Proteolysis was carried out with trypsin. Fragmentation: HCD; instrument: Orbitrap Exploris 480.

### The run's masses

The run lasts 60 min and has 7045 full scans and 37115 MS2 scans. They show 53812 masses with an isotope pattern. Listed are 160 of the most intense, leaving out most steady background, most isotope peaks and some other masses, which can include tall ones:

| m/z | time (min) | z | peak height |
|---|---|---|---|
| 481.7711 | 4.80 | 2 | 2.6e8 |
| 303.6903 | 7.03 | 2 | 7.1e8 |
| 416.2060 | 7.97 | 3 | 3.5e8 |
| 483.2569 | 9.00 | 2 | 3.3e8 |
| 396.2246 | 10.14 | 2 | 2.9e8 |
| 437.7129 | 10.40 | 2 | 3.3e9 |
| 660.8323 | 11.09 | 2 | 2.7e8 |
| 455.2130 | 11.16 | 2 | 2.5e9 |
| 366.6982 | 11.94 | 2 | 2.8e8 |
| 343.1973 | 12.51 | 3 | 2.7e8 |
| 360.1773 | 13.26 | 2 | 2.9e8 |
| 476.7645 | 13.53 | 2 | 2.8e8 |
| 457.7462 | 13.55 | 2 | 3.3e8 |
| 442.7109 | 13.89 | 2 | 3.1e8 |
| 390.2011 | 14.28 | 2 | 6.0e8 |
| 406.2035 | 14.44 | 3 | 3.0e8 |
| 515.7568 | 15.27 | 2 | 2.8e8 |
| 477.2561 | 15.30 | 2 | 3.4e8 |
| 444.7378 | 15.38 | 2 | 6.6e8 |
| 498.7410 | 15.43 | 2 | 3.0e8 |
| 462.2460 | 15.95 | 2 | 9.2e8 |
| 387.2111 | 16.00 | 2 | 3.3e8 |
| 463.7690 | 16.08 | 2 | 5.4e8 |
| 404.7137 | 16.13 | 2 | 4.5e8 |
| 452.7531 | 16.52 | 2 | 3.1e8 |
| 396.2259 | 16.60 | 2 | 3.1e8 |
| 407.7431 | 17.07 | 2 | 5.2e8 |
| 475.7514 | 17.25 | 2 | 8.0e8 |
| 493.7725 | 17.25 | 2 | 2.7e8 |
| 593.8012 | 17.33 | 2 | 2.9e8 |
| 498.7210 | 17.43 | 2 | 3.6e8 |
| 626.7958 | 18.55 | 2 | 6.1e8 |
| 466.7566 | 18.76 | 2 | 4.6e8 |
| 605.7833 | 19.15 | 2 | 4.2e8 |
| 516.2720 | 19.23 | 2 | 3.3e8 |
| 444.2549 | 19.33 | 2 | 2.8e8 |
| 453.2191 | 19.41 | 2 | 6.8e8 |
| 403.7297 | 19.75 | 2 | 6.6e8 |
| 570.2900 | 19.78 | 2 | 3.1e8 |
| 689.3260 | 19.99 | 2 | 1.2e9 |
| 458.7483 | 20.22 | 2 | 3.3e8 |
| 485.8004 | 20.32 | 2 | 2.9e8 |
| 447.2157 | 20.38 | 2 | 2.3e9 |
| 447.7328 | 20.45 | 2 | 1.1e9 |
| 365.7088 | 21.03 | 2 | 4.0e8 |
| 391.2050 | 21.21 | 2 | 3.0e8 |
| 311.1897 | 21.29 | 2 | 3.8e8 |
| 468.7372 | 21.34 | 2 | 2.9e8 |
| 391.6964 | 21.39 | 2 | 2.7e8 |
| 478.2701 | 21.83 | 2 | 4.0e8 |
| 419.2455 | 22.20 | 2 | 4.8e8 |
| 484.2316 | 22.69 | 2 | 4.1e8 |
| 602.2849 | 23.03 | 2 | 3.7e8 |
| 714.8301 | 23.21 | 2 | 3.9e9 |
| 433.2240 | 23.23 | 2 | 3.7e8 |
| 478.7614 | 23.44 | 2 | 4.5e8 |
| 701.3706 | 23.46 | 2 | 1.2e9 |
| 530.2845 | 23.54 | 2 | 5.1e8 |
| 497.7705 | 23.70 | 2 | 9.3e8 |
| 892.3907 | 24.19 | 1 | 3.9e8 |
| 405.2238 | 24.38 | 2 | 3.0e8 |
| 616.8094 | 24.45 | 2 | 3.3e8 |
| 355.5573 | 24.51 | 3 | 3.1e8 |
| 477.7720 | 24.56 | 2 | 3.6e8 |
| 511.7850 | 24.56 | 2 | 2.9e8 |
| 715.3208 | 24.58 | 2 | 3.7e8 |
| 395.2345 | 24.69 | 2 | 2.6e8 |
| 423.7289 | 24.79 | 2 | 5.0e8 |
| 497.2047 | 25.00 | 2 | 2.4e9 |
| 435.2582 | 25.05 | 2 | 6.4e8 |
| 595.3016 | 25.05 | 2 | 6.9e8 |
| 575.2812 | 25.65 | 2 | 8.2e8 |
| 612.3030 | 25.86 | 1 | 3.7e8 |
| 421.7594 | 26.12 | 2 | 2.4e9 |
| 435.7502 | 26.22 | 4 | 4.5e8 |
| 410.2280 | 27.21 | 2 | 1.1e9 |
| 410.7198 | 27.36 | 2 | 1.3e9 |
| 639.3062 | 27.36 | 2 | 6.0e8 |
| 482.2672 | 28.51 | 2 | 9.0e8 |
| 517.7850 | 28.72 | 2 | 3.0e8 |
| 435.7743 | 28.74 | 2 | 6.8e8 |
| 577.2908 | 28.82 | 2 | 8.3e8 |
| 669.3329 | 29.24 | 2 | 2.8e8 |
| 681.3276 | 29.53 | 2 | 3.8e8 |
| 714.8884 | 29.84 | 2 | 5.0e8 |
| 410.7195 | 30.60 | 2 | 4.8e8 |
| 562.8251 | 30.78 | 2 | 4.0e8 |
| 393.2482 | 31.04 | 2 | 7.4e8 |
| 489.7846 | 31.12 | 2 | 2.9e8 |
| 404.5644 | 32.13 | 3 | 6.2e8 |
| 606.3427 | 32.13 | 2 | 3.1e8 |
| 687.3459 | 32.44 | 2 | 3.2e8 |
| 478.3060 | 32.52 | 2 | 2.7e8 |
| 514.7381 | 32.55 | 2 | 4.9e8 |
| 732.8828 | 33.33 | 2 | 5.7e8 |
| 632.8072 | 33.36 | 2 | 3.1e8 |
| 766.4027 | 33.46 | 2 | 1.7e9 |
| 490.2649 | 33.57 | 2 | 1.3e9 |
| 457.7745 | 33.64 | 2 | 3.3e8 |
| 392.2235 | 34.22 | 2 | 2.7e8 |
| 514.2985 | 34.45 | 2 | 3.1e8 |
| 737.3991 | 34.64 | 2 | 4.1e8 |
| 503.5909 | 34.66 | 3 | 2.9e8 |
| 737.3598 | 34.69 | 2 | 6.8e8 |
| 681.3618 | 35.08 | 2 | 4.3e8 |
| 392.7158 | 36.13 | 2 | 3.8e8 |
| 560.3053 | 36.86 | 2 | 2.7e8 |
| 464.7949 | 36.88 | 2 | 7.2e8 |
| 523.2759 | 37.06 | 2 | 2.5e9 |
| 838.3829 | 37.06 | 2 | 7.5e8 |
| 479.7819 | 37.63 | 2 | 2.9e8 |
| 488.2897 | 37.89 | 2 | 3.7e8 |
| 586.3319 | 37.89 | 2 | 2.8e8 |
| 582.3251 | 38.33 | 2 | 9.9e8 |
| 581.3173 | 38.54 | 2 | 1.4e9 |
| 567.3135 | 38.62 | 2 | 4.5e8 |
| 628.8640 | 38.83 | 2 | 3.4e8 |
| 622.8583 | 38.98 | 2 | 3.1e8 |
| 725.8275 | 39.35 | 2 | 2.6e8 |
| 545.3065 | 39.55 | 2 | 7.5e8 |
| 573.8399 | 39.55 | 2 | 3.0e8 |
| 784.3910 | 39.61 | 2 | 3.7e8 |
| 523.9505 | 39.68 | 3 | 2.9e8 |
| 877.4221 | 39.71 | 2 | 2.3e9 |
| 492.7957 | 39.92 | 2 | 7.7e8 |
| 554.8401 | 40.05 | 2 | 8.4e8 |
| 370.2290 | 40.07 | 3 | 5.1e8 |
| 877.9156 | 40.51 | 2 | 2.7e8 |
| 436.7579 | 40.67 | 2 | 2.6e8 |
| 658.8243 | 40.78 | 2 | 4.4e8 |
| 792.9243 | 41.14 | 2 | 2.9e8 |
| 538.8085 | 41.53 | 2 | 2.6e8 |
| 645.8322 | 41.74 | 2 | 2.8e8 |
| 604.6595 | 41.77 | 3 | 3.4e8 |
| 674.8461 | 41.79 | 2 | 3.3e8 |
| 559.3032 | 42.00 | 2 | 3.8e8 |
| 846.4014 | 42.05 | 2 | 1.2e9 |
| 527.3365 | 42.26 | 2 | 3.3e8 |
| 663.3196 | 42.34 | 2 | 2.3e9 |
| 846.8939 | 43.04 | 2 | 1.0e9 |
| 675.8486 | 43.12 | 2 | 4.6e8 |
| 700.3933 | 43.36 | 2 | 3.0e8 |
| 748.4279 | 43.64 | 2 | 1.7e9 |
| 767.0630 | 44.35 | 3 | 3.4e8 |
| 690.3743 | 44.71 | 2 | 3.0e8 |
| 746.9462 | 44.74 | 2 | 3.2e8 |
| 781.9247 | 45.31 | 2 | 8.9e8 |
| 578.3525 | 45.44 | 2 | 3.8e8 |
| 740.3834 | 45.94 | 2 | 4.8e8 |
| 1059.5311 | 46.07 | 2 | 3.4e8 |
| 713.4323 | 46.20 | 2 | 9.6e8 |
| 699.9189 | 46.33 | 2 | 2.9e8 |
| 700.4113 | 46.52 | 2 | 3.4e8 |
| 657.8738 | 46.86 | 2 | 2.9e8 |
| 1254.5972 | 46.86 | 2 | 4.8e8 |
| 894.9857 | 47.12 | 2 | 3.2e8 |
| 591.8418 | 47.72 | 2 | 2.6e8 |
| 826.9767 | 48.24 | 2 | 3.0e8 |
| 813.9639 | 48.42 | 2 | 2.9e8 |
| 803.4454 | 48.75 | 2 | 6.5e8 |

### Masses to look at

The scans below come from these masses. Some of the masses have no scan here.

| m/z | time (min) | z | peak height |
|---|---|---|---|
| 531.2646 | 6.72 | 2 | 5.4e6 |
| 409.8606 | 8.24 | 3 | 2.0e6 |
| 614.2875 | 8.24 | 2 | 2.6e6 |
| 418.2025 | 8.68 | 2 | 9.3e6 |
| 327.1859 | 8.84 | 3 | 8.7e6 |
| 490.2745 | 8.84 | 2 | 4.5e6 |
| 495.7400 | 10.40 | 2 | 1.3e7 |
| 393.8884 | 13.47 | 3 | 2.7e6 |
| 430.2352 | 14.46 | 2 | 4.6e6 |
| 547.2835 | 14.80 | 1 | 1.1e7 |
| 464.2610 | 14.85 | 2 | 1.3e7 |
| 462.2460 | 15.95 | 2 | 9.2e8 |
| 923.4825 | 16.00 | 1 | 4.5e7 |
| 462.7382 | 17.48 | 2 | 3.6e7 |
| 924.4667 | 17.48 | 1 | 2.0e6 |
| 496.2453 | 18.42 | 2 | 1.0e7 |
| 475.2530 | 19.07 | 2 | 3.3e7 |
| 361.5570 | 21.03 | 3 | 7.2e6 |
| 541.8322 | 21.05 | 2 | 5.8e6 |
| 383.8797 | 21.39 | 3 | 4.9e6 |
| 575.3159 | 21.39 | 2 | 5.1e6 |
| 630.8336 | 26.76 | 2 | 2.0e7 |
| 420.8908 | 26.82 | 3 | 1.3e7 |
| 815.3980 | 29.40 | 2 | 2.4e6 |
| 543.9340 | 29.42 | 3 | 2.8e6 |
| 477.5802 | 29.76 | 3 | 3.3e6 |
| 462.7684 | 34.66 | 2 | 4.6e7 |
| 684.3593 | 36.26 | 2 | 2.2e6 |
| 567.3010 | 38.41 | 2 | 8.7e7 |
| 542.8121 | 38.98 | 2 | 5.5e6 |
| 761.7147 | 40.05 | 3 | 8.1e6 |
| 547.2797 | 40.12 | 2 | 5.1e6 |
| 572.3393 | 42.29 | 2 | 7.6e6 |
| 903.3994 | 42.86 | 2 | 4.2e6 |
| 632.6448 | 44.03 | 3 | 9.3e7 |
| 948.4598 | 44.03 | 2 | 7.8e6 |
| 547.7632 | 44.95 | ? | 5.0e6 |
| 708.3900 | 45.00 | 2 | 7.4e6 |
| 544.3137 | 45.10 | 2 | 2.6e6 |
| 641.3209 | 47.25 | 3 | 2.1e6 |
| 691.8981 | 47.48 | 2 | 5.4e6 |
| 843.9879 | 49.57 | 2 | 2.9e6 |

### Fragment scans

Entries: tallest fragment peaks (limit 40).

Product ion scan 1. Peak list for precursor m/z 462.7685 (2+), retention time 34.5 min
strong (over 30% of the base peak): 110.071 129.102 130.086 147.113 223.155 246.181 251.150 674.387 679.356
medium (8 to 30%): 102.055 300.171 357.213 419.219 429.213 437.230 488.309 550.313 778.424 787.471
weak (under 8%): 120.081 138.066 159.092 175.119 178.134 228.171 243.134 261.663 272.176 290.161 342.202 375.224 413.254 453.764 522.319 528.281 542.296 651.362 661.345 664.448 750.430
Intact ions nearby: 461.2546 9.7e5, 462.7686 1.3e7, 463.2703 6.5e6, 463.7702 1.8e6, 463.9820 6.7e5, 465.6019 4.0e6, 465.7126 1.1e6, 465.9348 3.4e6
Fragment annotation: 147.113 (y1+) | 246.181 (y2+) | 375.224 (y3+) | 488.309 (y4+) | 674.387 (y5+) | 787.471 (y6+) | 251.150 (b2+) | 437.230 (b3+) | 550.313 (b4+) | 679.356 (b5+) | 778.424 (b6+) | 129.102 (y1-H2O+) | 130.086 (y1-NH3+) | 228.171 (y2-H2O+) | 357.213 (y3-H2O+) | 419.219 (b3-H2O+) | 661.345 (b5-H2O+) | 223.155 (a2+) | 522.319 (a4+) | 651.362 (a5+) | 750.430 (a6+) | 453.764 (precursor-H2O++) | 243.134 (LE internal) | 272.176 (LW-CO internal) | 300.171 (LW internal) | 342.202 (LEV internal) | 413.254 (LWL internal) | 429.213 (WLE internal) | 528.281 (WLEV internal) | 542.296 (LWLE internal) | 102.055 (immonium E) | 110.071 (immonium H) | 159.092 (immonium W)
Peptide call: HLWLEVK
Confidence in the match: confident

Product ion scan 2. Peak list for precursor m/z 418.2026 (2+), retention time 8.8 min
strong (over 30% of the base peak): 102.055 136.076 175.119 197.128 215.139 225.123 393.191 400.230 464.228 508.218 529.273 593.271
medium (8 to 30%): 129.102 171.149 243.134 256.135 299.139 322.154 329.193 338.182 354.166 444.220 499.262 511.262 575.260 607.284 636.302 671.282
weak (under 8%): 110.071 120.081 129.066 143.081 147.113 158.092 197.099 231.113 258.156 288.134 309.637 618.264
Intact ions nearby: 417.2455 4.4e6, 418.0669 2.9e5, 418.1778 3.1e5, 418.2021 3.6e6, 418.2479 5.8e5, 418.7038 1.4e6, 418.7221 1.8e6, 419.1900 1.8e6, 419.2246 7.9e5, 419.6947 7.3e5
Fragment annotation: 175.119 (y1+) | 322.154 (y2+) | 393.191 (y3+) | 464.228 (y4+) | 593.271 (y5+) | 243.134 (b2+) | 158.092 (y1-NH3+) | 258.156 (y2-CH4SO+) | 329.193 (y3-CH4SO+) | 400.230 (y4-CH4SO+) | 529.273 (y5-CH4SO+) | 575.260 (y5-H2O+) | 288.134 (y5-H2O++) | 225.123 (b2-H2O+) | 354.166 (b3-H2O+) | 102.055 (a1+) | 215.139 (a2+) | 143.081 (AA internal)
Peptide call: ELEAAM(ox)R
Confidence in the match: confident

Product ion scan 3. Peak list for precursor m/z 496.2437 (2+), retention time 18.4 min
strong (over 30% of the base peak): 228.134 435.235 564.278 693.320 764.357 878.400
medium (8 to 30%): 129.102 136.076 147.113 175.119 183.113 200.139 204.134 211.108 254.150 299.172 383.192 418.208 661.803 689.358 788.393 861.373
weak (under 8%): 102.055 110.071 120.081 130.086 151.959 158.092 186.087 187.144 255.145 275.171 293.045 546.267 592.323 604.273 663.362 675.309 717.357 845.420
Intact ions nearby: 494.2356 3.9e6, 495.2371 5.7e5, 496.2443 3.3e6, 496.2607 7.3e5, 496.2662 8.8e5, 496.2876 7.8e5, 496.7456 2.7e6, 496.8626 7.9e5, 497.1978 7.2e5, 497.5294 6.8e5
Fragment annotation: 175.119 (y1+) | 435.235 (y3+) | 564.278 (y4+) | 693.320 (y5+) | 764.357 (y6+) | 878.400 (y7+) | 228.134 (b2+) | 299.172 (b3+) | 158.092 (y1-NH3+) | 418.208 (y3-NH3+) | 546.267 (y4-H2O+) | 675.309 (y5-H2O+) | 861.373 (y7-NH3+) | 211.108 (b2-NH3+) | 200.139 (a2+) | 186.087 (NA internal) | 102.055 (immonium E) | 136.076 (immonium Y)
Peptide call: LNAEEPYR
Confidence in the match: confident

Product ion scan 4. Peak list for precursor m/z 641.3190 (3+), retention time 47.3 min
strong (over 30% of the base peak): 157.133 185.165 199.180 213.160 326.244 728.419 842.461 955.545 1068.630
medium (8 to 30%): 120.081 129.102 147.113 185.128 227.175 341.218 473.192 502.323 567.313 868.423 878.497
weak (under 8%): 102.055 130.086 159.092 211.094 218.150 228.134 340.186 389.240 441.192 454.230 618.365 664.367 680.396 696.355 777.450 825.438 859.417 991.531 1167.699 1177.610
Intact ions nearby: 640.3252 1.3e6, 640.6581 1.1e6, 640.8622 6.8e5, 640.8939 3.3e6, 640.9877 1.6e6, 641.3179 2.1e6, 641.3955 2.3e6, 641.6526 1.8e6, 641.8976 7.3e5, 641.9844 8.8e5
Fragment annotation: 147.113 (y1+) | 218.150 (y2+) | 664.367 (y6+) | 777.450 (y7+) | 878.497 (y8+) | 473.192 (b7++) | 129.102 (y1-H2O+) | 130.086 (y1-NH3+) | 102.055 (immonium E) | 120.081 (immonium F)
Peptide call: (+26)-HFDEM(ox)KDVTIADLFAK
Confidence in the match: doubtful

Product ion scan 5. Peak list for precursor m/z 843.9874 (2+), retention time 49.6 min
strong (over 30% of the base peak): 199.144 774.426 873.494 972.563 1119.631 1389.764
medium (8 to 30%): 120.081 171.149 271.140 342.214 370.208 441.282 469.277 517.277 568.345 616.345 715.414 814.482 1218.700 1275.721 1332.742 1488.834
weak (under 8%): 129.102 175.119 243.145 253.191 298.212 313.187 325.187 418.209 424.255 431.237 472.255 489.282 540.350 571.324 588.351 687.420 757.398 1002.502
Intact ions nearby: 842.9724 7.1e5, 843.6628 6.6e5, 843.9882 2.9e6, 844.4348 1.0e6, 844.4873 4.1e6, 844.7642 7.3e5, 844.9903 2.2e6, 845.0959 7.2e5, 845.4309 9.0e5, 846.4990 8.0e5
Fragment annotation: 175.119 (y1+) | 431.237 (y3+) | 774.426 (y6+) | 873.494 (y7+) | 972.563 (y8+) | 1119.631 (y9+) | 1218.700 (y10+) | 1275.721 (y11+) | 1332.742 (y12+) | 1389.764 (y13+) | 1488.834 (y14+) | 199.144 (b2+) | 298.212 (b3+) | 469.277 (b6+) | 568.345 (b7+) | 715.414 (b8+) | 814.482 (b9+) | 757.398 (y6-NH3+) | 171.149 (a2+) | 441.282 (a6+) | 540.350 (a7+) | 687.420 (a8+) | 271.140 (VGGG internal) | 313.187 (VVGG internal) | 472.255 (PFVQ internal) | 120.081 (immonium F)
Peptide call: VVVGGGVFVVPFVQQR
Confidence in the match: confident

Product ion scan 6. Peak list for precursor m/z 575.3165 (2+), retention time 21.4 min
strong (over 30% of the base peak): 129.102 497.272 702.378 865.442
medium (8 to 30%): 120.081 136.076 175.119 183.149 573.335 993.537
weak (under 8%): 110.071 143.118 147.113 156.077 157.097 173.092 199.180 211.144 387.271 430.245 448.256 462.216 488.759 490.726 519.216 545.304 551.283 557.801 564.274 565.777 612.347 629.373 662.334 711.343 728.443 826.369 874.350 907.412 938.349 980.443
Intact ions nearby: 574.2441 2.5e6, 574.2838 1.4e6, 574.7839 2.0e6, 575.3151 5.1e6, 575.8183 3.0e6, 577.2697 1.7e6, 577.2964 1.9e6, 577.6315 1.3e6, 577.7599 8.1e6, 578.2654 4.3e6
Fragment annotation: 175.119 (y1+) | 387.271 (y3+) | 573.335 (y5+) | 702.378 (y6+) | 865.442 (y7+) | 993.537 (y8+) | 497.272 (y8++) | 157.097 (b2+) | 448.256 (b4+) | 488.759 (y8-NH3++) | 430.245 (b4-H2O+) | 129.102 (a2+) | 136.076 (immonium Y)
Peptide call: GVKYEGEVIR
Confidence in the match: confident

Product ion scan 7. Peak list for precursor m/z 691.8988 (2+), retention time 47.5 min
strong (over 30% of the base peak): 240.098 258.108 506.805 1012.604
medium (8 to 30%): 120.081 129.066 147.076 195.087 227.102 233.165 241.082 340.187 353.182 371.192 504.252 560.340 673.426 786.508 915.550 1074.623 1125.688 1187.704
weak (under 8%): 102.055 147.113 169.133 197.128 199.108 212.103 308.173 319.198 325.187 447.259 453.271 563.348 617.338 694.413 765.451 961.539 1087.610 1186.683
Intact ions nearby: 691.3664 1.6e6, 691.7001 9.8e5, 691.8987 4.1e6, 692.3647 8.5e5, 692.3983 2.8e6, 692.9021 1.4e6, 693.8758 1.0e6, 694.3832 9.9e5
Fragment annotation: 147.113 (y1+) | 319.198 (y3+) | 447.259 (y4+) | 560.340 (y5+) | 673.426 (y6+) | 786.508 (y7+) | 915.550 (y8+) | 1012.604 (y9+) | 506.805 (y9++) | 1125.688 (y10+) | 563.348 (y10++) | 258.108 (b2+) | 371.192 (b3+) | 240.098 (b2-H2O+) | 241.082 (b2-NH3+) | 353.182 (b3-H2O+) | 102.055 (a1+) | 199.108 (PE-CO internal) | 227.102 (PE internal) | 340.187 (LPE internal) | 453.271 (LPEL internal) | 694.413 (PELILQ internal)
Peptide call: EQLPELILQATK
Confidence in the match: confident

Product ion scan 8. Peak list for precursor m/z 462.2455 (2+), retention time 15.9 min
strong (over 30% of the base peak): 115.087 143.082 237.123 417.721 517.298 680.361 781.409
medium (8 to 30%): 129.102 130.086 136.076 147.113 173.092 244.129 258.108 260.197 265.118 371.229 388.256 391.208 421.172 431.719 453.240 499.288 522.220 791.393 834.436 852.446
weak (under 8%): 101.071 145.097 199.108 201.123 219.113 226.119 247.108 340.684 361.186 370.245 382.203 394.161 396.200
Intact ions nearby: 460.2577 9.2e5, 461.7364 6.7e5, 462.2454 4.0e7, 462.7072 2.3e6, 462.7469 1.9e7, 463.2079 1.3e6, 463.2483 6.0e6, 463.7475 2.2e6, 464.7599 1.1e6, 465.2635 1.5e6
Fragment annotation: 147.113 (y1+) | 260.197 (y2+) | 388.256 (y3+) | 517.298 (y4+) | 680.361 (y5+) | 340.684 (y5++) | 781.409 (y6+) | 391.208 (y6++) | 852.446 (y7+) | 143.082 (b2+) | 244.129 (b3+) | 129.102 (y1-H2O+) | 130.086 (y1-NH3+) | 370.245 (y3-H2O+) | 371.229 (y3-NH3+) | 499.288 (y4-H2O+) | 382.203 (y6-H2O++) | 834.436 (y7-H2O+) | 417.721 (y7-H2O++) | 226.119 (b3-H2O+) | 115.087 (a2+) | 453.240 (precursor-H2O++) | 145.097 (AT-CO internal) | 173.092 (AT internal) | 237.123 (TY-CO internal) | 247.108 (TY-H2O internal) | 258.108 (EQ internal) | 265.118 (TY internal) | 394.161 (TYE internal) | 421.172 (YEQ internal) | 522.220 (TYEQ internal) | 101.071 (immonium Q) | 136.076 (immonium Y)
Peptide call: AATYEQIK
Confidence in the match: confident

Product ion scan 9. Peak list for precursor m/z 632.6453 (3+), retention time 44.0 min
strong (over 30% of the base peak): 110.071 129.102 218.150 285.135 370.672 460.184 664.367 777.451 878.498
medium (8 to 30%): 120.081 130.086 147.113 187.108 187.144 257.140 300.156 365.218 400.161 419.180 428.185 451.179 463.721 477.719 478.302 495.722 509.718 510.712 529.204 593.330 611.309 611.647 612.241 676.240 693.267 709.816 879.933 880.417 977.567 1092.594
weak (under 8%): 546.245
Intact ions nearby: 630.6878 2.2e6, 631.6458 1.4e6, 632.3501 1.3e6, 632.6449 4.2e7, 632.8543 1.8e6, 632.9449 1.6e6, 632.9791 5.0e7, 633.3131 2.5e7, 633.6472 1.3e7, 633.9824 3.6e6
Fragment annotation: 147.113 (y1+) | 218.150 (y2+) | 365.218 (y3+) | 478.302 (y4+) | 593.330 (y5+) | 664.367 (y6+) | 777.451 (y7+) | 878.498 (y8+) | 977.567 (y9+) | 1092.594 (y10+) | 879.933 (y15++) | 285.135 (b2+) | 400.161 (b3+) | 529.204 (b4+) | 676.240 (b5+) | 460.184 (b7++) | 509.718 (b8++) | 709.816 (b12++) | 129.102 (y1-H2O+) | 130.086 (y1-NH3+) | 612.241 (b5-CH4SO+) | 451.179 (b7-H2O++) | 257.140 (a2+) | 611.309 (precursor-CH4SO+++) | 300.156 (IAD internal) | 110.071 (immonium H) | 120.081 (immonium F) | 611.647 (precursor-CH4SO+++ isotope)
Peptide call: HFDEM(ox)KDVTIADLFAK
Confidence in the match: confident

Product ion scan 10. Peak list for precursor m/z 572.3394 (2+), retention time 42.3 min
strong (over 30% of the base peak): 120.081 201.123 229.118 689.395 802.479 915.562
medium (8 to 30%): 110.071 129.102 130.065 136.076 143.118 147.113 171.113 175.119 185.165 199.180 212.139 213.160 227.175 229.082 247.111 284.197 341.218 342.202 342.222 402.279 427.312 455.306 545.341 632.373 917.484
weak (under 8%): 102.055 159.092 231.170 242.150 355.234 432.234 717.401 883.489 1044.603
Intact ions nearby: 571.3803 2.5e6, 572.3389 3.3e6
Fragment annotation: 175.119 (y1+) | 545.341 (y5+) | 632.373 (y6+) | 689.395 (y7+) | 802.479 (y8+) | 915.562 (y9+) | 1044.603 (y10+) | 229.118 (b2+) | 342.202 (b3+) | 201.123 (a2+) | 143.118 (LG-CO internal) | 171.113 (LG internal) | 199.180 (LL-CO internal) | 227.175 (LL internal) | 284.197 (LLG internal)
Peptide call: VQ(deam)LLGSGSILR
Confidence in the match: confident

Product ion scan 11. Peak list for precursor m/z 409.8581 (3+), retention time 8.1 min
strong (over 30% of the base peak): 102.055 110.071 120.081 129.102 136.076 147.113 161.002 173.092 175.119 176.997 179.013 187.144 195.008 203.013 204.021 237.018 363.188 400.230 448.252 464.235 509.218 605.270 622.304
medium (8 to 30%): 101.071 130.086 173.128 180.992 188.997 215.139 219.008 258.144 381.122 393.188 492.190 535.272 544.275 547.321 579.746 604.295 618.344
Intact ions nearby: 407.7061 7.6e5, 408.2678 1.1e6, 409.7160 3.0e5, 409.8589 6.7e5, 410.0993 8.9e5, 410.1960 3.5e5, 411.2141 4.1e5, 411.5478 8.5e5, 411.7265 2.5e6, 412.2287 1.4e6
Fragment annotation: 147.113 (y1+) | 363.188 (y3+) | 464.235 (y4+) | 535.272 (y5+) | 622.304 (y6+) | 509.218 (b4+) | 129.102 (y1-H2O+) | 130.086 (y1-NH3+) | 258.144 (y2-H2O+) | 173.092 (y3-H2O++) | 604.295 (y6-H2O+) | 492.190 (b4-NH3+) | 381.122 (C(cam)YG internal) | 102.055 (immonium E) | 136.076 (immonium Y)
Peptide call: KC(cam)YGPSATSEK
Confidence in the match: fairly confident

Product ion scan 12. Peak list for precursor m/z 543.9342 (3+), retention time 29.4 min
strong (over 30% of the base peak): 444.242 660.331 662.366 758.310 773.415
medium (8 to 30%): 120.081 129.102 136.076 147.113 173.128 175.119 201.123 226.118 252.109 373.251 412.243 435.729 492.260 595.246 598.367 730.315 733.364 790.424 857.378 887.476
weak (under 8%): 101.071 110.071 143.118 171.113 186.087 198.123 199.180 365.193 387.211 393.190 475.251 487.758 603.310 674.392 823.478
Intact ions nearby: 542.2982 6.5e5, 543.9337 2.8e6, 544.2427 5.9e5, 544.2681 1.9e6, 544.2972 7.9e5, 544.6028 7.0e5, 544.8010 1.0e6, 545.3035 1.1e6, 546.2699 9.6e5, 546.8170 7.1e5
Fragment annotation: 147.113 (y1+) | 475.251 (y4+) | 603.310 (y5+) | 660.331 (y6+) | 773.415 (y7+) | 387.211 (y7++) | 252.109 (b2+) | 365.193 (b3+) | 595.246 (b5+) | 758.310 (b6+) | 857.378 (b7+) | 129.102 (y1-H2O+) | 201.123 (y2-NH3+) | 730.315 (a6+) | 143.118 (IG-CO internal) | 171.113 (IG internal) | 186.087 (GQ internal) | 101.071 (immonium Q) | 110.071 (immonium H) | 136.076 (immonium Y)
Peptide call: NHLDDYVIGQEQAK
Confidence in the match: confident

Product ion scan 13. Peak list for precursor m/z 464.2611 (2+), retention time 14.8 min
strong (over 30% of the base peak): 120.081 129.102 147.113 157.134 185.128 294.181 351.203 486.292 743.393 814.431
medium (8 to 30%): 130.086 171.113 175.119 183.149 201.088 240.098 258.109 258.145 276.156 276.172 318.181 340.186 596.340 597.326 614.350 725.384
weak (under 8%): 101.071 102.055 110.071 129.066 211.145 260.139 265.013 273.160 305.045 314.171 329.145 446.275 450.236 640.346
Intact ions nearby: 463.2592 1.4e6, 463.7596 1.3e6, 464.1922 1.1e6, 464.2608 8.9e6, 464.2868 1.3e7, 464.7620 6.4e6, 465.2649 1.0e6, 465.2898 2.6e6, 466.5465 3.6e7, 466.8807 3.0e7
Fragment annotation: 147.113 (y1+) | 276.156 (y2+) | 486.292 (y4+) | 614.350 (y5+) | 743.393 (y6+) | 814.431 (y7+) | 185.128 (b2+) | 314.171 (b3+) | 129.102 (y1-H2O+) | 130.086 (y1-NH3+) | 258.145 (y2-H2O+) | 596.340 (y5-H2O+) | 597.326 (y5-NH3+) | 725.384 (y6-H2O+) | 157.134 (a2+) | 183.149 (PI-CO internal) | 201.088 (AE internal) | 211.145 (PI internal) | 240.098 (EQ-H2O internal) | 258.109 (EQ internal) | 329.145 (AEQ internal) | 340.186 (PIE internal) | 101.071 (immonium Q) | 102.055 (immonium E)
Peptide call: LAEQPIEK
Confidence in the match: confident

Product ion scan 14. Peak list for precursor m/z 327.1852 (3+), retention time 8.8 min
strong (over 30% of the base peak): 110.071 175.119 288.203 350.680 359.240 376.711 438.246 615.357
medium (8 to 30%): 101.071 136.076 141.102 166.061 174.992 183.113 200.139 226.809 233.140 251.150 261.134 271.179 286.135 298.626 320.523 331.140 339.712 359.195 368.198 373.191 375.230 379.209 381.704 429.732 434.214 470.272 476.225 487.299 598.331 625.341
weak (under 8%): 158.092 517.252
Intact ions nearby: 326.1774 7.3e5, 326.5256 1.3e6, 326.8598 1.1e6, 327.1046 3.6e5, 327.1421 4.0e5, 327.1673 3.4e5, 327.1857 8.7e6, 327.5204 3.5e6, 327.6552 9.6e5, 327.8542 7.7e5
Fragment annotation: 175.119 (y1+) | 288.203 (y2+) | 359.240 (y3+) | 487.299 (y4+) | 615.357 (y5+) | 376.711 (y6++) | 158.092 (y1-NH3+) | 271.179 (y2-NH3+) | 470.272 (y4-NH3+) | 598.331 (y5-NH3+) | 368.198 (y6-NH3++) | 476.225 (b4-NH3+) | 200.139 (a2+) | 251.150 (IH internal) | 379.209 (IHQ internal) | 101.071 (immonium Q) | 110.071 (immonium H)
Peptide call: NIHQQALR
Confidence in the match: confident

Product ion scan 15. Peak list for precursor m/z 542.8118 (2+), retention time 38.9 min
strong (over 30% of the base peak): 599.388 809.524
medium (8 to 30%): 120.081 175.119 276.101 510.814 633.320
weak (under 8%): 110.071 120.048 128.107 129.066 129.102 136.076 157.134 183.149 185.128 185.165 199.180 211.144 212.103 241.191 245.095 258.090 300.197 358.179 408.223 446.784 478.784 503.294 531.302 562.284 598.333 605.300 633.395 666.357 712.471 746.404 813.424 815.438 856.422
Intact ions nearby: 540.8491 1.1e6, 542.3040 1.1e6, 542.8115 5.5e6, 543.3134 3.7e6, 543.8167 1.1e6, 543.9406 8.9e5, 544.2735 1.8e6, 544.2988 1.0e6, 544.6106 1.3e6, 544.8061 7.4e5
Fragment annotation: 175.119 (y1+) | 599.388 (y5+) | 300.197 (y5++) | 712.471 (y6+) | 809.524 (y7+) | 478.784 (y8++) | 129.066 (b2+) | 276.101 (b3+) | 446.784 (y8-CH4SO++) | 212.103 (b3-CH4SO+) | 258.090 (b3-H2O+) | 510.814 (precursor-CH4SO++) | 183.149 (PL-CO internal) | 211.144 (PL internal) | 245.095 (M(ox)P internal) | 358.179 (M(ox)PL internal)
Peptide call: GAM(ox)PLPITIR
Confidence in the match: confident

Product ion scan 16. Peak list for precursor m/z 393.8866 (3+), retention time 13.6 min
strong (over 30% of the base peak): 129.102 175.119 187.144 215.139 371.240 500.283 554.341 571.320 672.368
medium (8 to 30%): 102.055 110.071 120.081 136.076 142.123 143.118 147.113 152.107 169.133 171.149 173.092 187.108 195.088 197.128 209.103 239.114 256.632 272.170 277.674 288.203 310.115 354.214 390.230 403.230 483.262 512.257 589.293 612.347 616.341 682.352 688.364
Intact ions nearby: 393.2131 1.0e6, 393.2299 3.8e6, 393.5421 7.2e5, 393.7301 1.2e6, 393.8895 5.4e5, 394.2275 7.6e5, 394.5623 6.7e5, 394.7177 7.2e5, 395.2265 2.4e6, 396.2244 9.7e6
Fragment annotation: 175.119 (y1+) | 272.170 (y2+) | 554.341 (y5+) | 277.674 (y5++) | 390.230 (y8++) | 483.262 (y10++) | 215.139 (b2+) | 197.128 (b2-H2O+) | 187.144 (a2+) | 354.214 (APGK internal)
Peptide call: TLDAGPAPGKPR
Confidence in the match: leaning

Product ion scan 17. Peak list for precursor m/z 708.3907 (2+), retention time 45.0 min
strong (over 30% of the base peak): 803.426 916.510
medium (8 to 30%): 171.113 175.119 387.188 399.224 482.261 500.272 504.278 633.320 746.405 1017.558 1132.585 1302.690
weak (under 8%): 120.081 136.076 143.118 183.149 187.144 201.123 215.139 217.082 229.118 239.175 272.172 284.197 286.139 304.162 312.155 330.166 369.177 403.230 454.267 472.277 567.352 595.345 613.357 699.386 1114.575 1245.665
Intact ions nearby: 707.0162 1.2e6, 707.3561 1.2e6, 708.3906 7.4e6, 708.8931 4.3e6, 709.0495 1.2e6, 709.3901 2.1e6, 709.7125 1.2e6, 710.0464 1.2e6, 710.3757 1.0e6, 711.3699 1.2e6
Fragment annotation: 175.119 (y1+) | 304.162 (y2+) | 403.230 (y3+) | 504.278 (y4+) | 633.320 (y5+) | 746.405 (y6+) | 803.426 (y7+) | 916.510 (y8+) | 1017.558 (y9+) | 1132.585 (y10+) | 1245.665 (y11+) | 1302.690 (y12+) | 171.113 (b2+) | 284.197 (b3+) | 399.224 (b4+) | 500.272 (b5+) | 613.357 (b6+) | 1114.575 (y10-H2O+) | 482.261 (b5-H2O+) | 595.345 (b6-H2O+) | 143.118 (a2+) | 472.277 (a5+) | 699.386 (precursor-H2O++) | 187.144 (TL-CO internal) | 201.123 (TV internal) | 215.139 (TL internal) | 217.082 (DT internal) | 229.118 (LD internal) | 286.139 (GLD internal) | 312.155 (LDT-H2O internal) | 330.166 (LDT internal) | 387.188 (GLDT internal)
Peptide call: LGLDTLGIETVER
Confidence in the match: confident

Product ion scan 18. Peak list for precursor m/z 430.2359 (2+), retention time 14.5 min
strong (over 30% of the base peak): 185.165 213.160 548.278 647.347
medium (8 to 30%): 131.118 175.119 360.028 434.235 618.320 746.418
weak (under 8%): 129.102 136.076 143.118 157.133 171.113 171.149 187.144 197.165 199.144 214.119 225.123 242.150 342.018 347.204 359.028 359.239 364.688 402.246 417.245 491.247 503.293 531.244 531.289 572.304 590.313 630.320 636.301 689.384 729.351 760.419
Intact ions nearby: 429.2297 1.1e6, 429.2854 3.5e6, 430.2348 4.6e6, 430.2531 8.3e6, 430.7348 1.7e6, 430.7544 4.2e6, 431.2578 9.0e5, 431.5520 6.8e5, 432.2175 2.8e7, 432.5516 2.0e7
Fragment annotation: 175.119 (y1+) | 417.245 (y3+) | 531.289 (y5+) | 618.320 (y6+) | 242.150 (b2+) | 225.123 (b2-NH3+)
Peptide call: QLSGGELR
Confidence in the match: tentative
Other possibilities: AVAGSDALR [doubtful]

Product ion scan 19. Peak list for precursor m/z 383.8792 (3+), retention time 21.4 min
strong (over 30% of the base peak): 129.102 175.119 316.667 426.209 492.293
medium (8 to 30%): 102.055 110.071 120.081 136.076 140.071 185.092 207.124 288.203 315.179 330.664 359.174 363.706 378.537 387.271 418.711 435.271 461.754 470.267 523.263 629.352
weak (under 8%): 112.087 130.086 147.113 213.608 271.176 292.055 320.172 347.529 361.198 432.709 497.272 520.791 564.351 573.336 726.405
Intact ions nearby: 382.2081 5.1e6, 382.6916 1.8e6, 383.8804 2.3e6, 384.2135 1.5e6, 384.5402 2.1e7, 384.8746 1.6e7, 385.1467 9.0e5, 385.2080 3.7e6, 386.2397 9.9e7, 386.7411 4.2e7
The same neutral mass as scan 6, in a different charge state and at about the same time. Recurring here: scan 6's y1+, y3+, y5+ and y8++.
Fragment annotation: 175.119 (y1+) | 288.203 (y2+) | 387.271 (y3+) | 573.336 (y5+) | 497.272 (y8++) | 271.176 (y2-NH3+) | 129.102 (a2+) | 102.055 (immonium E) | 112.087 (immonium R-NH3) | 136.076 (immonium Y)
Peptide call: GVKYEGEVIR
Confidence in the match: confident

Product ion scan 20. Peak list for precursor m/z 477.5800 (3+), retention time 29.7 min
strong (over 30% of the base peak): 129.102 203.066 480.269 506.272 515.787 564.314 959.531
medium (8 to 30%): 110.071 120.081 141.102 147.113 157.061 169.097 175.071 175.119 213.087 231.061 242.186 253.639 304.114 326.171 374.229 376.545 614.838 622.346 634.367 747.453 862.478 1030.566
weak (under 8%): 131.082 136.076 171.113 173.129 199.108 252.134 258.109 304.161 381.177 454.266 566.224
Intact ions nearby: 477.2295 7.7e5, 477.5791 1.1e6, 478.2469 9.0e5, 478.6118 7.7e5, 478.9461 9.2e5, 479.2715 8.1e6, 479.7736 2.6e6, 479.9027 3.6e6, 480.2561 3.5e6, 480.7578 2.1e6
Fragment annotation: 175.119 (y1+) | 506.272 (y4+) | 253.639 (y4++) | 634.367 (y5+) | 747.453 (y6+) | 374.229 (y6++) | 862.478 (y7+) | 959.531 (y8+) | 480.269 (y8++) | 1030.566 (y9+) | 515.787 (y9++) | 564.314 (y10++) | 376.545 (y10+++) | 614.838 (y11++) | 203.066 (b2+) | 304.114 (b3+) | 175.071 (a2+) | 141.102 (PA-CO internal) | 169.097 (PA internal) | 171.113 (TP-CO internal) | 199.108 (TP internal) | 213.087 (PD internal) | 242.186 (LK internal) | 326.171 (PDL internal) | 381.177 (PAPD internal) | 454.266 (PDLK internal) | 120.081 (immonium F)
Peptide call: SDTPAPDLKPSFR
Confidence in the match: confident

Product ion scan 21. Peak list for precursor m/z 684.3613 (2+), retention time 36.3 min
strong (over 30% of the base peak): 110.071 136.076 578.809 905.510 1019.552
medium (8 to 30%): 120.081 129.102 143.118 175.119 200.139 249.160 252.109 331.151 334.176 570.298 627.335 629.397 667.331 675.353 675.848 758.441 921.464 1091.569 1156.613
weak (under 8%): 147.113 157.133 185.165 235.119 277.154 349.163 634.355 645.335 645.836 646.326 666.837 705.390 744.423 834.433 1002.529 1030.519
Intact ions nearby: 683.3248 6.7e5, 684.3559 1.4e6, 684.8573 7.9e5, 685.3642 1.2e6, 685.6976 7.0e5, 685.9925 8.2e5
Fragment annotation: 175.119 (y1+) | 629.397 (y5+) | 758.441 (y6+) | 905.510 (y7+) | 1019.552 (y8+) | 1156.613 (y9+) | 578.809 (y9++) | 627.335 (y10++) | 349.163 (b3+) | 1002.529 (y8-NH3+) | 570.298 (y9-NH3++) | 331.151 (b3-H2O+) | 675.353 (precursor-H2O++) | 675.848 (precursor-NH3++) | 235.119 (PH internal) | 252.109 (HN internal) | 110.071 (immonium H) | 120.081 (immonium F)
Peptide call: NPHNFELIVER
Confidence in the match: fairly confident

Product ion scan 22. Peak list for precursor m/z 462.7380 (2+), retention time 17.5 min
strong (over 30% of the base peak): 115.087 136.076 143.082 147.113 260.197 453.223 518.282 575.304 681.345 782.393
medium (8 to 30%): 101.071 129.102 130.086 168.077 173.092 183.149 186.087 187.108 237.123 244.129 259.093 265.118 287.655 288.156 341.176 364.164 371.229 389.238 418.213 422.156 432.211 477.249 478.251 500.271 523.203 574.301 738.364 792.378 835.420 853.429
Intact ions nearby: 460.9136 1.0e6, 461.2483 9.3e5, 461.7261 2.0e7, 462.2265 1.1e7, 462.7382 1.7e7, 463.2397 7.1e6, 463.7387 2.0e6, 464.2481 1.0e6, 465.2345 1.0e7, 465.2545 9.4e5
Against scan 8, this peptide measures about 0.99 Da heavier. Shared peaks include scan 8's b2+, b3+, y1+ and y2+. Shifted by that mass, divided by the ion's charge: that scan's y3+ to 389.238, y4+ to 518.282, y5+ to 681.345, y5++ to 341.176, y6+ to 782.393.
Fragment annotation: 147.113 (y1+) | 260.197 (y2+) | 389.238 (y3+) | 518.282 (y4+) | 681.345 (y5+) | 341.176 (y5++) | 782.393 (y6+) | 853.429 (y7+) | 143.082 (b2+) | 244.129 (b3+) | 129.102 (y1-H2O+) | 130.086 (y1-NH3+) | 371.229 (y3-H2O+) | 500.271 (y4-H2O+) | 835.420 (y7-H2O+) | 418.213 (y7-H2O++) | 115.087 (a2+) | 173.092 (AT internal) | 237.123 (TY-CO internal) | 259.093 (EQ(deam) internal) | 265.118 (TY internal) | 422.156 (YEQ(deam) internal) | 523.203 (TYEQ(deam) internal) | 136.076 (immonium Y)
Peptide call: AATYEQ(deam)IK
Confidence in the match: confident

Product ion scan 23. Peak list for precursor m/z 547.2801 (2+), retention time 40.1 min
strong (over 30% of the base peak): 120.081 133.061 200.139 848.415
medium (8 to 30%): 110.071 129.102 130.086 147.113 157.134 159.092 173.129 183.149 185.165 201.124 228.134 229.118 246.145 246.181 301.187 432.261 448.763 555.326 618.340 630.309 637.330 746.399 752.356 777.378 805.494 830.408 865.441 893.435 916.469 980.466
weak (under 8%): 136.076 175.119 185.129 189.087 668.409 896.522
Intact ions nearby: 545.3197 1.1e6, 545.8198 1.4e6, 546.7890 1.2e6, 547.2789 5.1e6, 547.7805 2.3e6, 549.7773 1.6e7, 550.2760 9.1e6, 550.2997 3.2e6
Fragment annotation: 147.113 (y1+) | 246.181 (y2+) | 432.261 (y3+) | 618.340 (y4+) | 746.399 (y5+) | 893.435 (y6+) | 980.466 (y7+) | 201.124 (b2+) | 129.102 (y1-H2O+) | 130.086 (y1-NH3+) | 916.469 (y7-CH4SO+) | 173.129 (a2+) | 159.092 (immonium W)
Peptide call: LSM(ox)QWWVK
Confidence in the match: confident

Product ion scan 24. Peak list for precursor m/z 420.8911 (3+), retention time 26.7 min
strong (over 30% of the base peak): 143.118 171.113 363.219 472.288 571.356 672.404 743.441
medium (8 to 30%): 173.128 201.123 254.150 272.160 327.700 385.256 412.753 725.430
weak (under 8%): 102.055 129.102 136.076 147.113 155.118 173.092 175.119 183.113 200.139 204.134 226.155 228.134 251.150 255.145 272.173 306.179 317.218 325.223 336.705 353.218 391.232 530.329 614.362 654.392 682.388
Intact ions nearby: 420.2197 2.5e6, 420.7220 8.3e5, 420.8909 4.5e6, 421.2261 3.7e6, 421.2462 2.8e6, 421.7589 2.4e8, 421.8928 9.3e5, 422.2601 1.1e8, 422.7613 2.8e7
Fragment annotation: 147.113 (y1+) | 204.134 (y2+) | 317.218 (y3+) | 530.329 (y5+) | 251.150 (b2+) | 129.102 (y1-H2O+) | 102.055 (immonium E) | 136.076 (immonium Y)
Peptide call: IHTSYENVLGK
Confidence in the match: fairly confident

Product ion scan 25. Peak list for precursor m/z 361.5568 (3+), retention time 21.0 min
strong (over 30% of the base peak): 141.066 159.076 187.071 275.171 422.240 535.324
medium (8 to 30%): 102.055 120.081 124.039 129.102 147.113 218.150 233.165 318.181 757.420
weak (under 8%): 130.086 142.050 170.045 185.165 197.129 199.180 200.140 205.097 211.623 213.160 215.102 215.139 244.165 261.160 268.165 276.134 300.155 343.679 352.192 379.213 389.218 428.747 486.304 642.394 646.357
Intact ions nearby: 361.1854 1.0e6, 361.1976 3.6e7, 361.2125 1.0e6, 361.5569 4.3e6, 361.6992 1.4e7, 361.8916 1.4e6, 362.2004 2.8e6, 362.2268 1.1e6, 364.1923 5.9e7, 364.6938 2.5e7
Fragment annotation: 147.113 (y1+) | 244.165 (y2+) | 486.304 (y4+) | 642.394 (y6+) | 757.420 (y7+) | 379.213 (y7++) | 428.747 (y8++) | 129.102 (y1-H2O+) | 130.086 (y1-NH3+) | 199.180 (a2+)
Peptide call: LLVDGVNKPK
Confidence in the match: fairly confident

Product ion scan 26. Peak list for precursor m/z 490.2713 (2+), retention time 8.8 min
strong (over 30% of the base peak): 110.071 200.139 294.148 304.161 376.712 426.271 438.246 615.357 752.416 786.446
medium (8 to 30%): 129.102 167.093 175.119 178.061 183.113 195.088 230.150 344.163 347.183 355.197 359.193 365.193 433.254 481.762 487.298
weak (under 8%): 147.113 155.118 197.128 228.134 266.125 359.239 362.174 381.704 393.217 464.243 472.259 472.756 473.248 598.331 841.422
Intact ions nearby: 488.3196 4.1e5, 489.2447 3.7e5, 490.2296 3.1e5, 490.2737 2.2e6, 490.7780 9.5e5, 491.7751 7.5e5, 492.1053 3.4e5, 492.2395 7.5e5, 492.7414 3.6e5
The same neutral mass as scan 14, at another charge and at about the same time. Recurring here: that scan's y1+, y3+, y4+, y5+ and y6++.
Fragment annotation: 175.119 (y1+) | 359.239 (y3+) | 487.298 (y4+) | 615.357 (y5+) | 752.416 (y6+) | 376.712 (y6++) | 433.254 (y7++) | 228.134 (b2+) | 365.193 (b3+) | 598.331 (y5-NH3+) | 347.183 (b3-H2O+) | 200.139 (a2+) | 481.762 (precursor-NH3++) | 266.125 (HQ internal) | 110.071 (immonium H)
Peptide call: NIHQQALR
Confidence in the match: fairly confident

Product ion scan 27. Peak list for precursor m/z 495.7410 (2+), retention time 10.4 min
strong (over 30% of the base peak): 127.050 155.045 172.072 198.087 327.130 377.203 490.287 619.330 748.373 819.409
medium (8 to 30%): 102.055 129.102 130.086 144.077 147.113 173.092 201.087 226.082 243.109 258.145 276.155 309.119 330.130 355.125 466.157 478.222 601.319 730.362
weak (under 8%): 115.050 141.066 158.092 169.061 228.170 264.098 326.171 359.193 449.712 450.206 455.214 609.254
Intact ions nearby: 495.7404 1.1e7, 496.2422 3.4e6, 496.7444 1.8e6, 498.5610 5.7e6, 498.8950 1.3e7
Fragment annotation: 147.113 (y1+) | 276.155 (y2+) | 377.203 (y3+) | 490.287 (y4+) | 619.330 (y5+) | 748.373 (y6+) | 819.409 (y7+) | 172.072 (b2+) | 243.109 (b3+) | 129.102 (y1-H2O+) | 130.086 (y1-NH3+) | 258.145 (y2-H2O+) | 359.193 (y3-H2O+) | 601.319 (y5-H2O+) | 730.362 (y6-H2O+) | 155.045 (b2-NH3+) | 226.082 (b3-NH3+) | 355.125 (b4-NH3+) | 144.077 (a2+) | 173.092 (AE-CO internal) | 201.087 (AE internal) | 330.130 (AEE internal) | 102.055 (immonium E)
Peptide call: GNAEEITEK
Confidence in the match: confident

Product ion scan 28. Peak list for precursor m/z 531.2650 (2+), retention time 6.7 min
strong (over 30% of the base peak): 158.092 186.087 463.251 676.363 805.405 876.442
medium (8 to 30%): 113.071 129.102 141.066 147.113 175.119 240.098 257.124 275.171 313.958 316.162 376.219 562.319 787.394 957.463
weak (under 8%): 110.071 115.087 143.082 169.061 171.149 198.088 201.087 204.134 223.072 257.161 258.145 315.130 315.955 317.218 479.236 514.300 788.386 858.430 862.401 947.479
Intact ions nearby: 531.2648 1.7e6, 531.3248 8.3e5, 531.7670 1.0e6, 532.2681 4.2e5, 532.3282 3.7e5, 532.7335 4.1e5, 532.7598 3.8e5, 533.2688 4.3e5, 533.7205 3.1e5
Fragment annotation: 147.113 (y1+) | 275.171 (y2+) | 376.219 (y3+) | 463.251 (y4+) | 562.319 (y5+) | 676.363 (y6+) | 805.405 (y7+) | 876.442 (y8+) | 947.479 (y9+) | 186.087 (b2+) | 257.124 (b3+) | 129.102 (y1-H2O+) | 257.161 (y2-H2O+) | 258.145 (y2-NH3+) | 787.394 (y7-H2O+) | 788.386 (y7-NH3+) | 858.430 (y8-H2O+) | 169.061 (b2-NH3+) | 240.098 (b3-NH3+) | 158.092 (a2+) | 115.087 (AA-CO internal) | 143.082 (AA internal) | 201.087 (AE internal) | 315.130 (AEN internal)
Peptide call: NAAENVSTQK
Confidence in the match: confident

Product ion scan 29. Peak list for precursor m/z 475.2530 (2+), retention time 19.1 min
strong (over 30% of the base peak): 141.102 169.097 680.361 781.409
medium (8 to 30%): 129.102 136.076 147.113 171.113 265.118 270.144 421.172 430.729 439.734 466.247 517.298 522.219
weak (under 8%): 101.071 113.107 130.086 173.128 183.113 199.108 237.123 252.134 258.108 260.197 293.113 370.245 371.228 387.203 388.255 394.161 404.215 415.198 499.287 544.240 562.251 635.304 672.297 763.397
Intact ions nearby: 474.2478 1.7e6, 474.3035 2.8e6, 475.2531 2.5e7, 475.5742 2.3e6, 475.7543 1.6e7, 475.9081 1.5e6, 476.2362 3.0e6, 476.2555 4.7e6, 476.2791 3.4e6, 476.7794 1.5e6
Compared with scan 8, the neutral mass is about 26.01 Da heavier. Recurring here: that scan's y1+, y2+, y3+, y4+, y5+ and y6+. Shifted by that mass: scan 8's b2+ to 169.097, b3+ to 270.144.
Fragment annotation: 147.113 (y1+) | 260.197 (y2+) | 388.255 (y3+) | 517.298 (y4+) | 680.361 (y5+) | 781.409 (y6+) | 169.097 (b2+) | 270.144 (b3+) | 562.251 (b5+) | 129.102 (y1-H2O+) | 130.086 (y1-NH3+) | 370.245 (y3-H2O+) | 371.228 (y3-NH3+) | 499.287 (y4-H2O+) | 763.397 (y6-H2O+) | 252.134 (b3-H2O+) | 415.198 (b4-H2O+) | 544.240 (b5-H2O+) | 672.297 (b6-H2O+) | 141.102 (a2+) | 466.247 (precursor-H2O++) | 237.123 (TY-CO internal) | 258.108 (EQ internal) | 265.118 (TY internal) | 293.113 (YE internal) | 394.161 (TYE internal) | 421.172 (YEQ internal) | 522.219 (TYEQ internal) | 101.071 (immonium Q) | 136.076 (immonium Y)
Peptide call: (+26)-AATYEQIK
Confidence in the match: leaning

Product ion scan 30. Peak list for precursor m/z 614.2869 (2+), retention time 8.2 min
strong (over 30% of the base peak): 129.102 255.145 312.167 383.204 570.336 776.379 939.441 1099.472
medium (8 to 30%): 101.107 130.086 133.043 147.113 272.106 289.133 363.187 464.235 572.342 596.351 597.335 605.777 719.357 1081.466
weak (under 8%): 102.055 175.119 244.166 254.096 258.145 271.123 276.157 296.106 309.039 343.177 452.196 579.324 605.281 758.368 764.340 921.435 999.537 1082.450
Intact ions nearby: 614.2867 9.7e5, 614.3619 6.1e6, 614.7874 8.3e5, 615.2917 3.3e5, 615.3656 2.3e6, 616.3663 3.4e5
The same neutral mass as scan 11, in a different charge state and at about the same time. Shared peaks include that scan's y1+, y3+ and y4+.
Fragment annotation: 147.113 (y1+) | 276.157 (y2+) | 363.187 (y3+) | 464.235 (y4+) | 719.357 (y7+) | 776.379 (y8+) | 939.441 (y9+) | 1099.472 (y10+) | 289.133 (b2+) | 452.196 (b3+) | 764.340 (b7+) | 1081.466 (b10+) | 129.102 (y1-H2O+) | 130.086 (y1-NH3+) | 258.145 (y2-H2O+) | 758.368 (y8-H2O+) | 921.435 (y9-H2O+) | 1082.450 (y10-NH3+) | 271.123 (b2-H2O+) | 272.106 (b2-NH3+) | 101.107 (a1+) | 605.281 (precursor-H2O++) | 605.777 (precursor-NH3++) | 102.055 (immonium E) | 133.043 (immonium C(cam))
Peptide call: KC(cam)YGPSATSEK
Confidence in the match: confident

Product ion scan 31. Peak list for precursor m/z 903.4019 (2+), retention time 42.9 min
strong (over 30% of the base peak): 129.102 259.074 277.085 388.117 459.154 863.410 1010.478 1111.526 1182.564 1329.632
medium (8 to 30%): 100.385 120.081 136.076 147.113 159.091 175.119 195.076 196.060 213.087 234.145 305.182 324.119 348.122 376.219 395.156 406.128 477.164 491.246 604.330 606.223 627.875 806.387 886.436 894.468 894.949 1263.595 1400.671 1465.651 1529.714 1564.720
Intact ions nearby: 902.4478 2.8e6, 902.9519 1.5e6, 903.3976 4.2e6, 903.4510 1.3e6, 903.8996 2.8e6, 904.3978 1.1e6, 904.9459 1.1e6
Fragment annotation: 147.113 (y1+) | 234.145 (y2+) | 305.182 (y3+) | 376.219 (y4+) | 491.246 (y5+) | 604.330 (y6+) | 806.387 (y8+) | 863.410 (y9+) | 1010.478 (y10+) | 1111.526 (y11+) | 1182.564 (y12+) | 1329.632 (y13+) | 1400.671 (y14+) | 1529.714 (y15+) | 277.085 (b2+) | 406.128 (b3+) | 477.164 (b4+) | 129.102 (y1-H2O+) | 213.087 (b2-CH4SO+) | 259.074 (b2-H2O+) | 388.117 (b3-H2O+) | 459.154 (b4-H2O+) | 606.223 (b5-H2O+) | 348.122 (M(ox)EA internal) | 120.081 (immonium F)
Peptide call: EM(ox)EAFATFGSDLDAASK
Confidence in the match: confident

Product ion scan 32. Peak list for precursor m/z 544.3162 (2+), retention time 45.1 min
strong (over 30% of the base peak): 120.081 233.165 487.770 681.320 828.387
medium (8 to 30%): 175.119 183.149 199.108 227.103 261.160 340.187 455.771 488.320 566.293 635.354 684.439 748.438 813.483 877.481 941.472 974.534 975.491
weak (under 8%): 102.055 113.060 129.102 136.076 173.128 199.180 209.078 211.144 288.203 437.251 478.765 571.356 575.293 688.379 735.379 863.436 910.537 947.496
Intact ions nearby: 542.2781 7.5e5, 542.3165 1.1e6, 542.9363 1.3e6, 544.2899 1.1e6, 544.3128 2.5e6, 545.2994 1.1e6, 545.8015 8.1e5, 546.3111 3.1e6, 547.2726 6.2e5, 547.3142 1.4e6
Fragment annotation: 175.119 (y1+) | 288.203 (y2+) | 488.320 (y4+) | 635.354 (y5+) | 748.438 (y6+) | 877.481 (y7+) | 974.534 (y8+) | 487.770 (y8++) | 211.144 (b2+) | 340.187 (b3+) | 571.356 (y5-CH4SO+) | 684.439 (y6-CH4SO+) | 813.483 (y7-CH4SO+) | 910.537 (y8-CH4SO+) | 455.771 (y8-CH4SO++) | 478.765 (y8-H2O++) | 183.149 (a2+) | 102.055 (immonium E)
Peptide call: LPELM(ox)SLLR
Confidence in the match: fairly confident
Probable second peptide in the scan: FLFDEYVR/2 at m/z 544.77, with 261.160 (b2+) | 437.251 (y3+) | 566.293 (y4+) | 681.320 (y5+) | 828.387 (y6+) | 941.472 (y7+)

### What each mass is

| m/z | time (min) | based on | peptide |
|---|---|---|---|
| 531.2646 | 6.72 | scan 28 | NAAENVSTQK |
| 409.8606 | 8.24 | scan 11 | KC(cam)YGPSATSEK |
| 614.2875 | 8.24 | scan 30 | KC(cam)YGPSATSEK |
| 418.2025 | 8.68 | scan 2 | ELEAAM(ox)R |
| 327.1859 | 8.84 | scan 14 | NIHQQALR |
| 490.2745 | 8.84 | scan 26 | NIHQQALR |
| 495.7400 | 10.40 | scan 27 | GNAEEITEK |
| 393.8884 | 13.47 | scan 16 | TLDAGPAPGKPR (uncertain) |
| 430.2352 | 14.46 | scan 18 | QLSGGELR (uncertain) |
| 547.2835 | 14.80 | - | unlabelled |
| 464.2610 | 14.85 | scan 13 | LAEQPIEK |
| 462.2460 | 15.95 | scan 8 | AATYEQIK |
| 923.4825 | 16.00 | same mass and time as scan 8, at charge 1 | AATYEQIK |
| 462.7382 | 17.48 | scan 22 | AATYEQ(deam)IK |
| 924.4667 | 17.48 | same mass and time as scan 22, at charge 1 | AATYEQ(deam)IK |
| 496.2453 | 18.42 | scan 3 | LNAEEPYR |
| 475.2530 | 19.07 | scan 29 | (+26)-AATYEQIK (uncertain) |
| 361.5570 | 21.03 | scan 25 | LLVDGVNKPK |
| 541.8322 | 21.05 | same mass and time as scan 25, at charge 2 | LLVDGVNKPK |
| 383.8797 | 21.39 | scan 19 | GVKYEGEVIR |
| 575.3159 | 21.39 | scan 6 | GVKYEGEVIR |
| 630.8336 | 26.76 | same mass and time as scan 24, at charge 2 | IHTSYENVLGK |
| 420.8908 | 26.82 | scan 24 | IHTSYENVLGK |
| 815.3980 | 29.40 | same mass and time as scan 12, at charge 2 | NHLDDYVIGQEQAK |
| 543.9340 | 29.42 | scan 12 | NHLDDYVIGQEQAK |
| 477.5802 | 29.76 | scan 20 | SDTPAPDLKPSFR |
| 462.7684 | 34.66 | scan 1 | HLWLEVK |
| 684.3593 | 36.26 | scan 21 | NPHNFELIVER |
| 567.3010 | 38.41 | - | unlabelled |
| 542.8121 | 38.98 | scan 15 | GAM(ox)PLPITIR |
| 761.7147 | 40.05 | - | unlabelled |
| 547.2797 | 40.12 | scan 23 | LSM(ox)QWWVK |
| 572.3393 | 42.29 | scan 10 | VQ(deam)LLGSGSILR |
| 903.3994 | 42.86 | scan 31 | EM(ox)EAFATFGSDLDAASK |
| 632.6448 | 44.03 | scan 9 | HFDEM(ox)KDVTIADLFAK |
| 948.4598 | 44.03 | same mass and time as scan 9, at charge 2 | HFDEM(ox)KDVTIADLFAK |
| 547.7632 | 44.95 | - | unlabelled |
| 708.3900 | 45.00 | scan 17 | LGLDTLGIETVER |
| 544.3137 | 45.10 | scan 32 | LPELM(ox)SLLR |
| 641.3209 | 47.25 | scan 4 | (+26)-HFDEM(ox)KDVTIADLFAK (only a guess) |
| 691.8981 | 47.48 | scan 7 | EQLPELILQATK |
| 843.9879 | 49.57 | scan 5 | VVVGGGVFVVPFVQQR |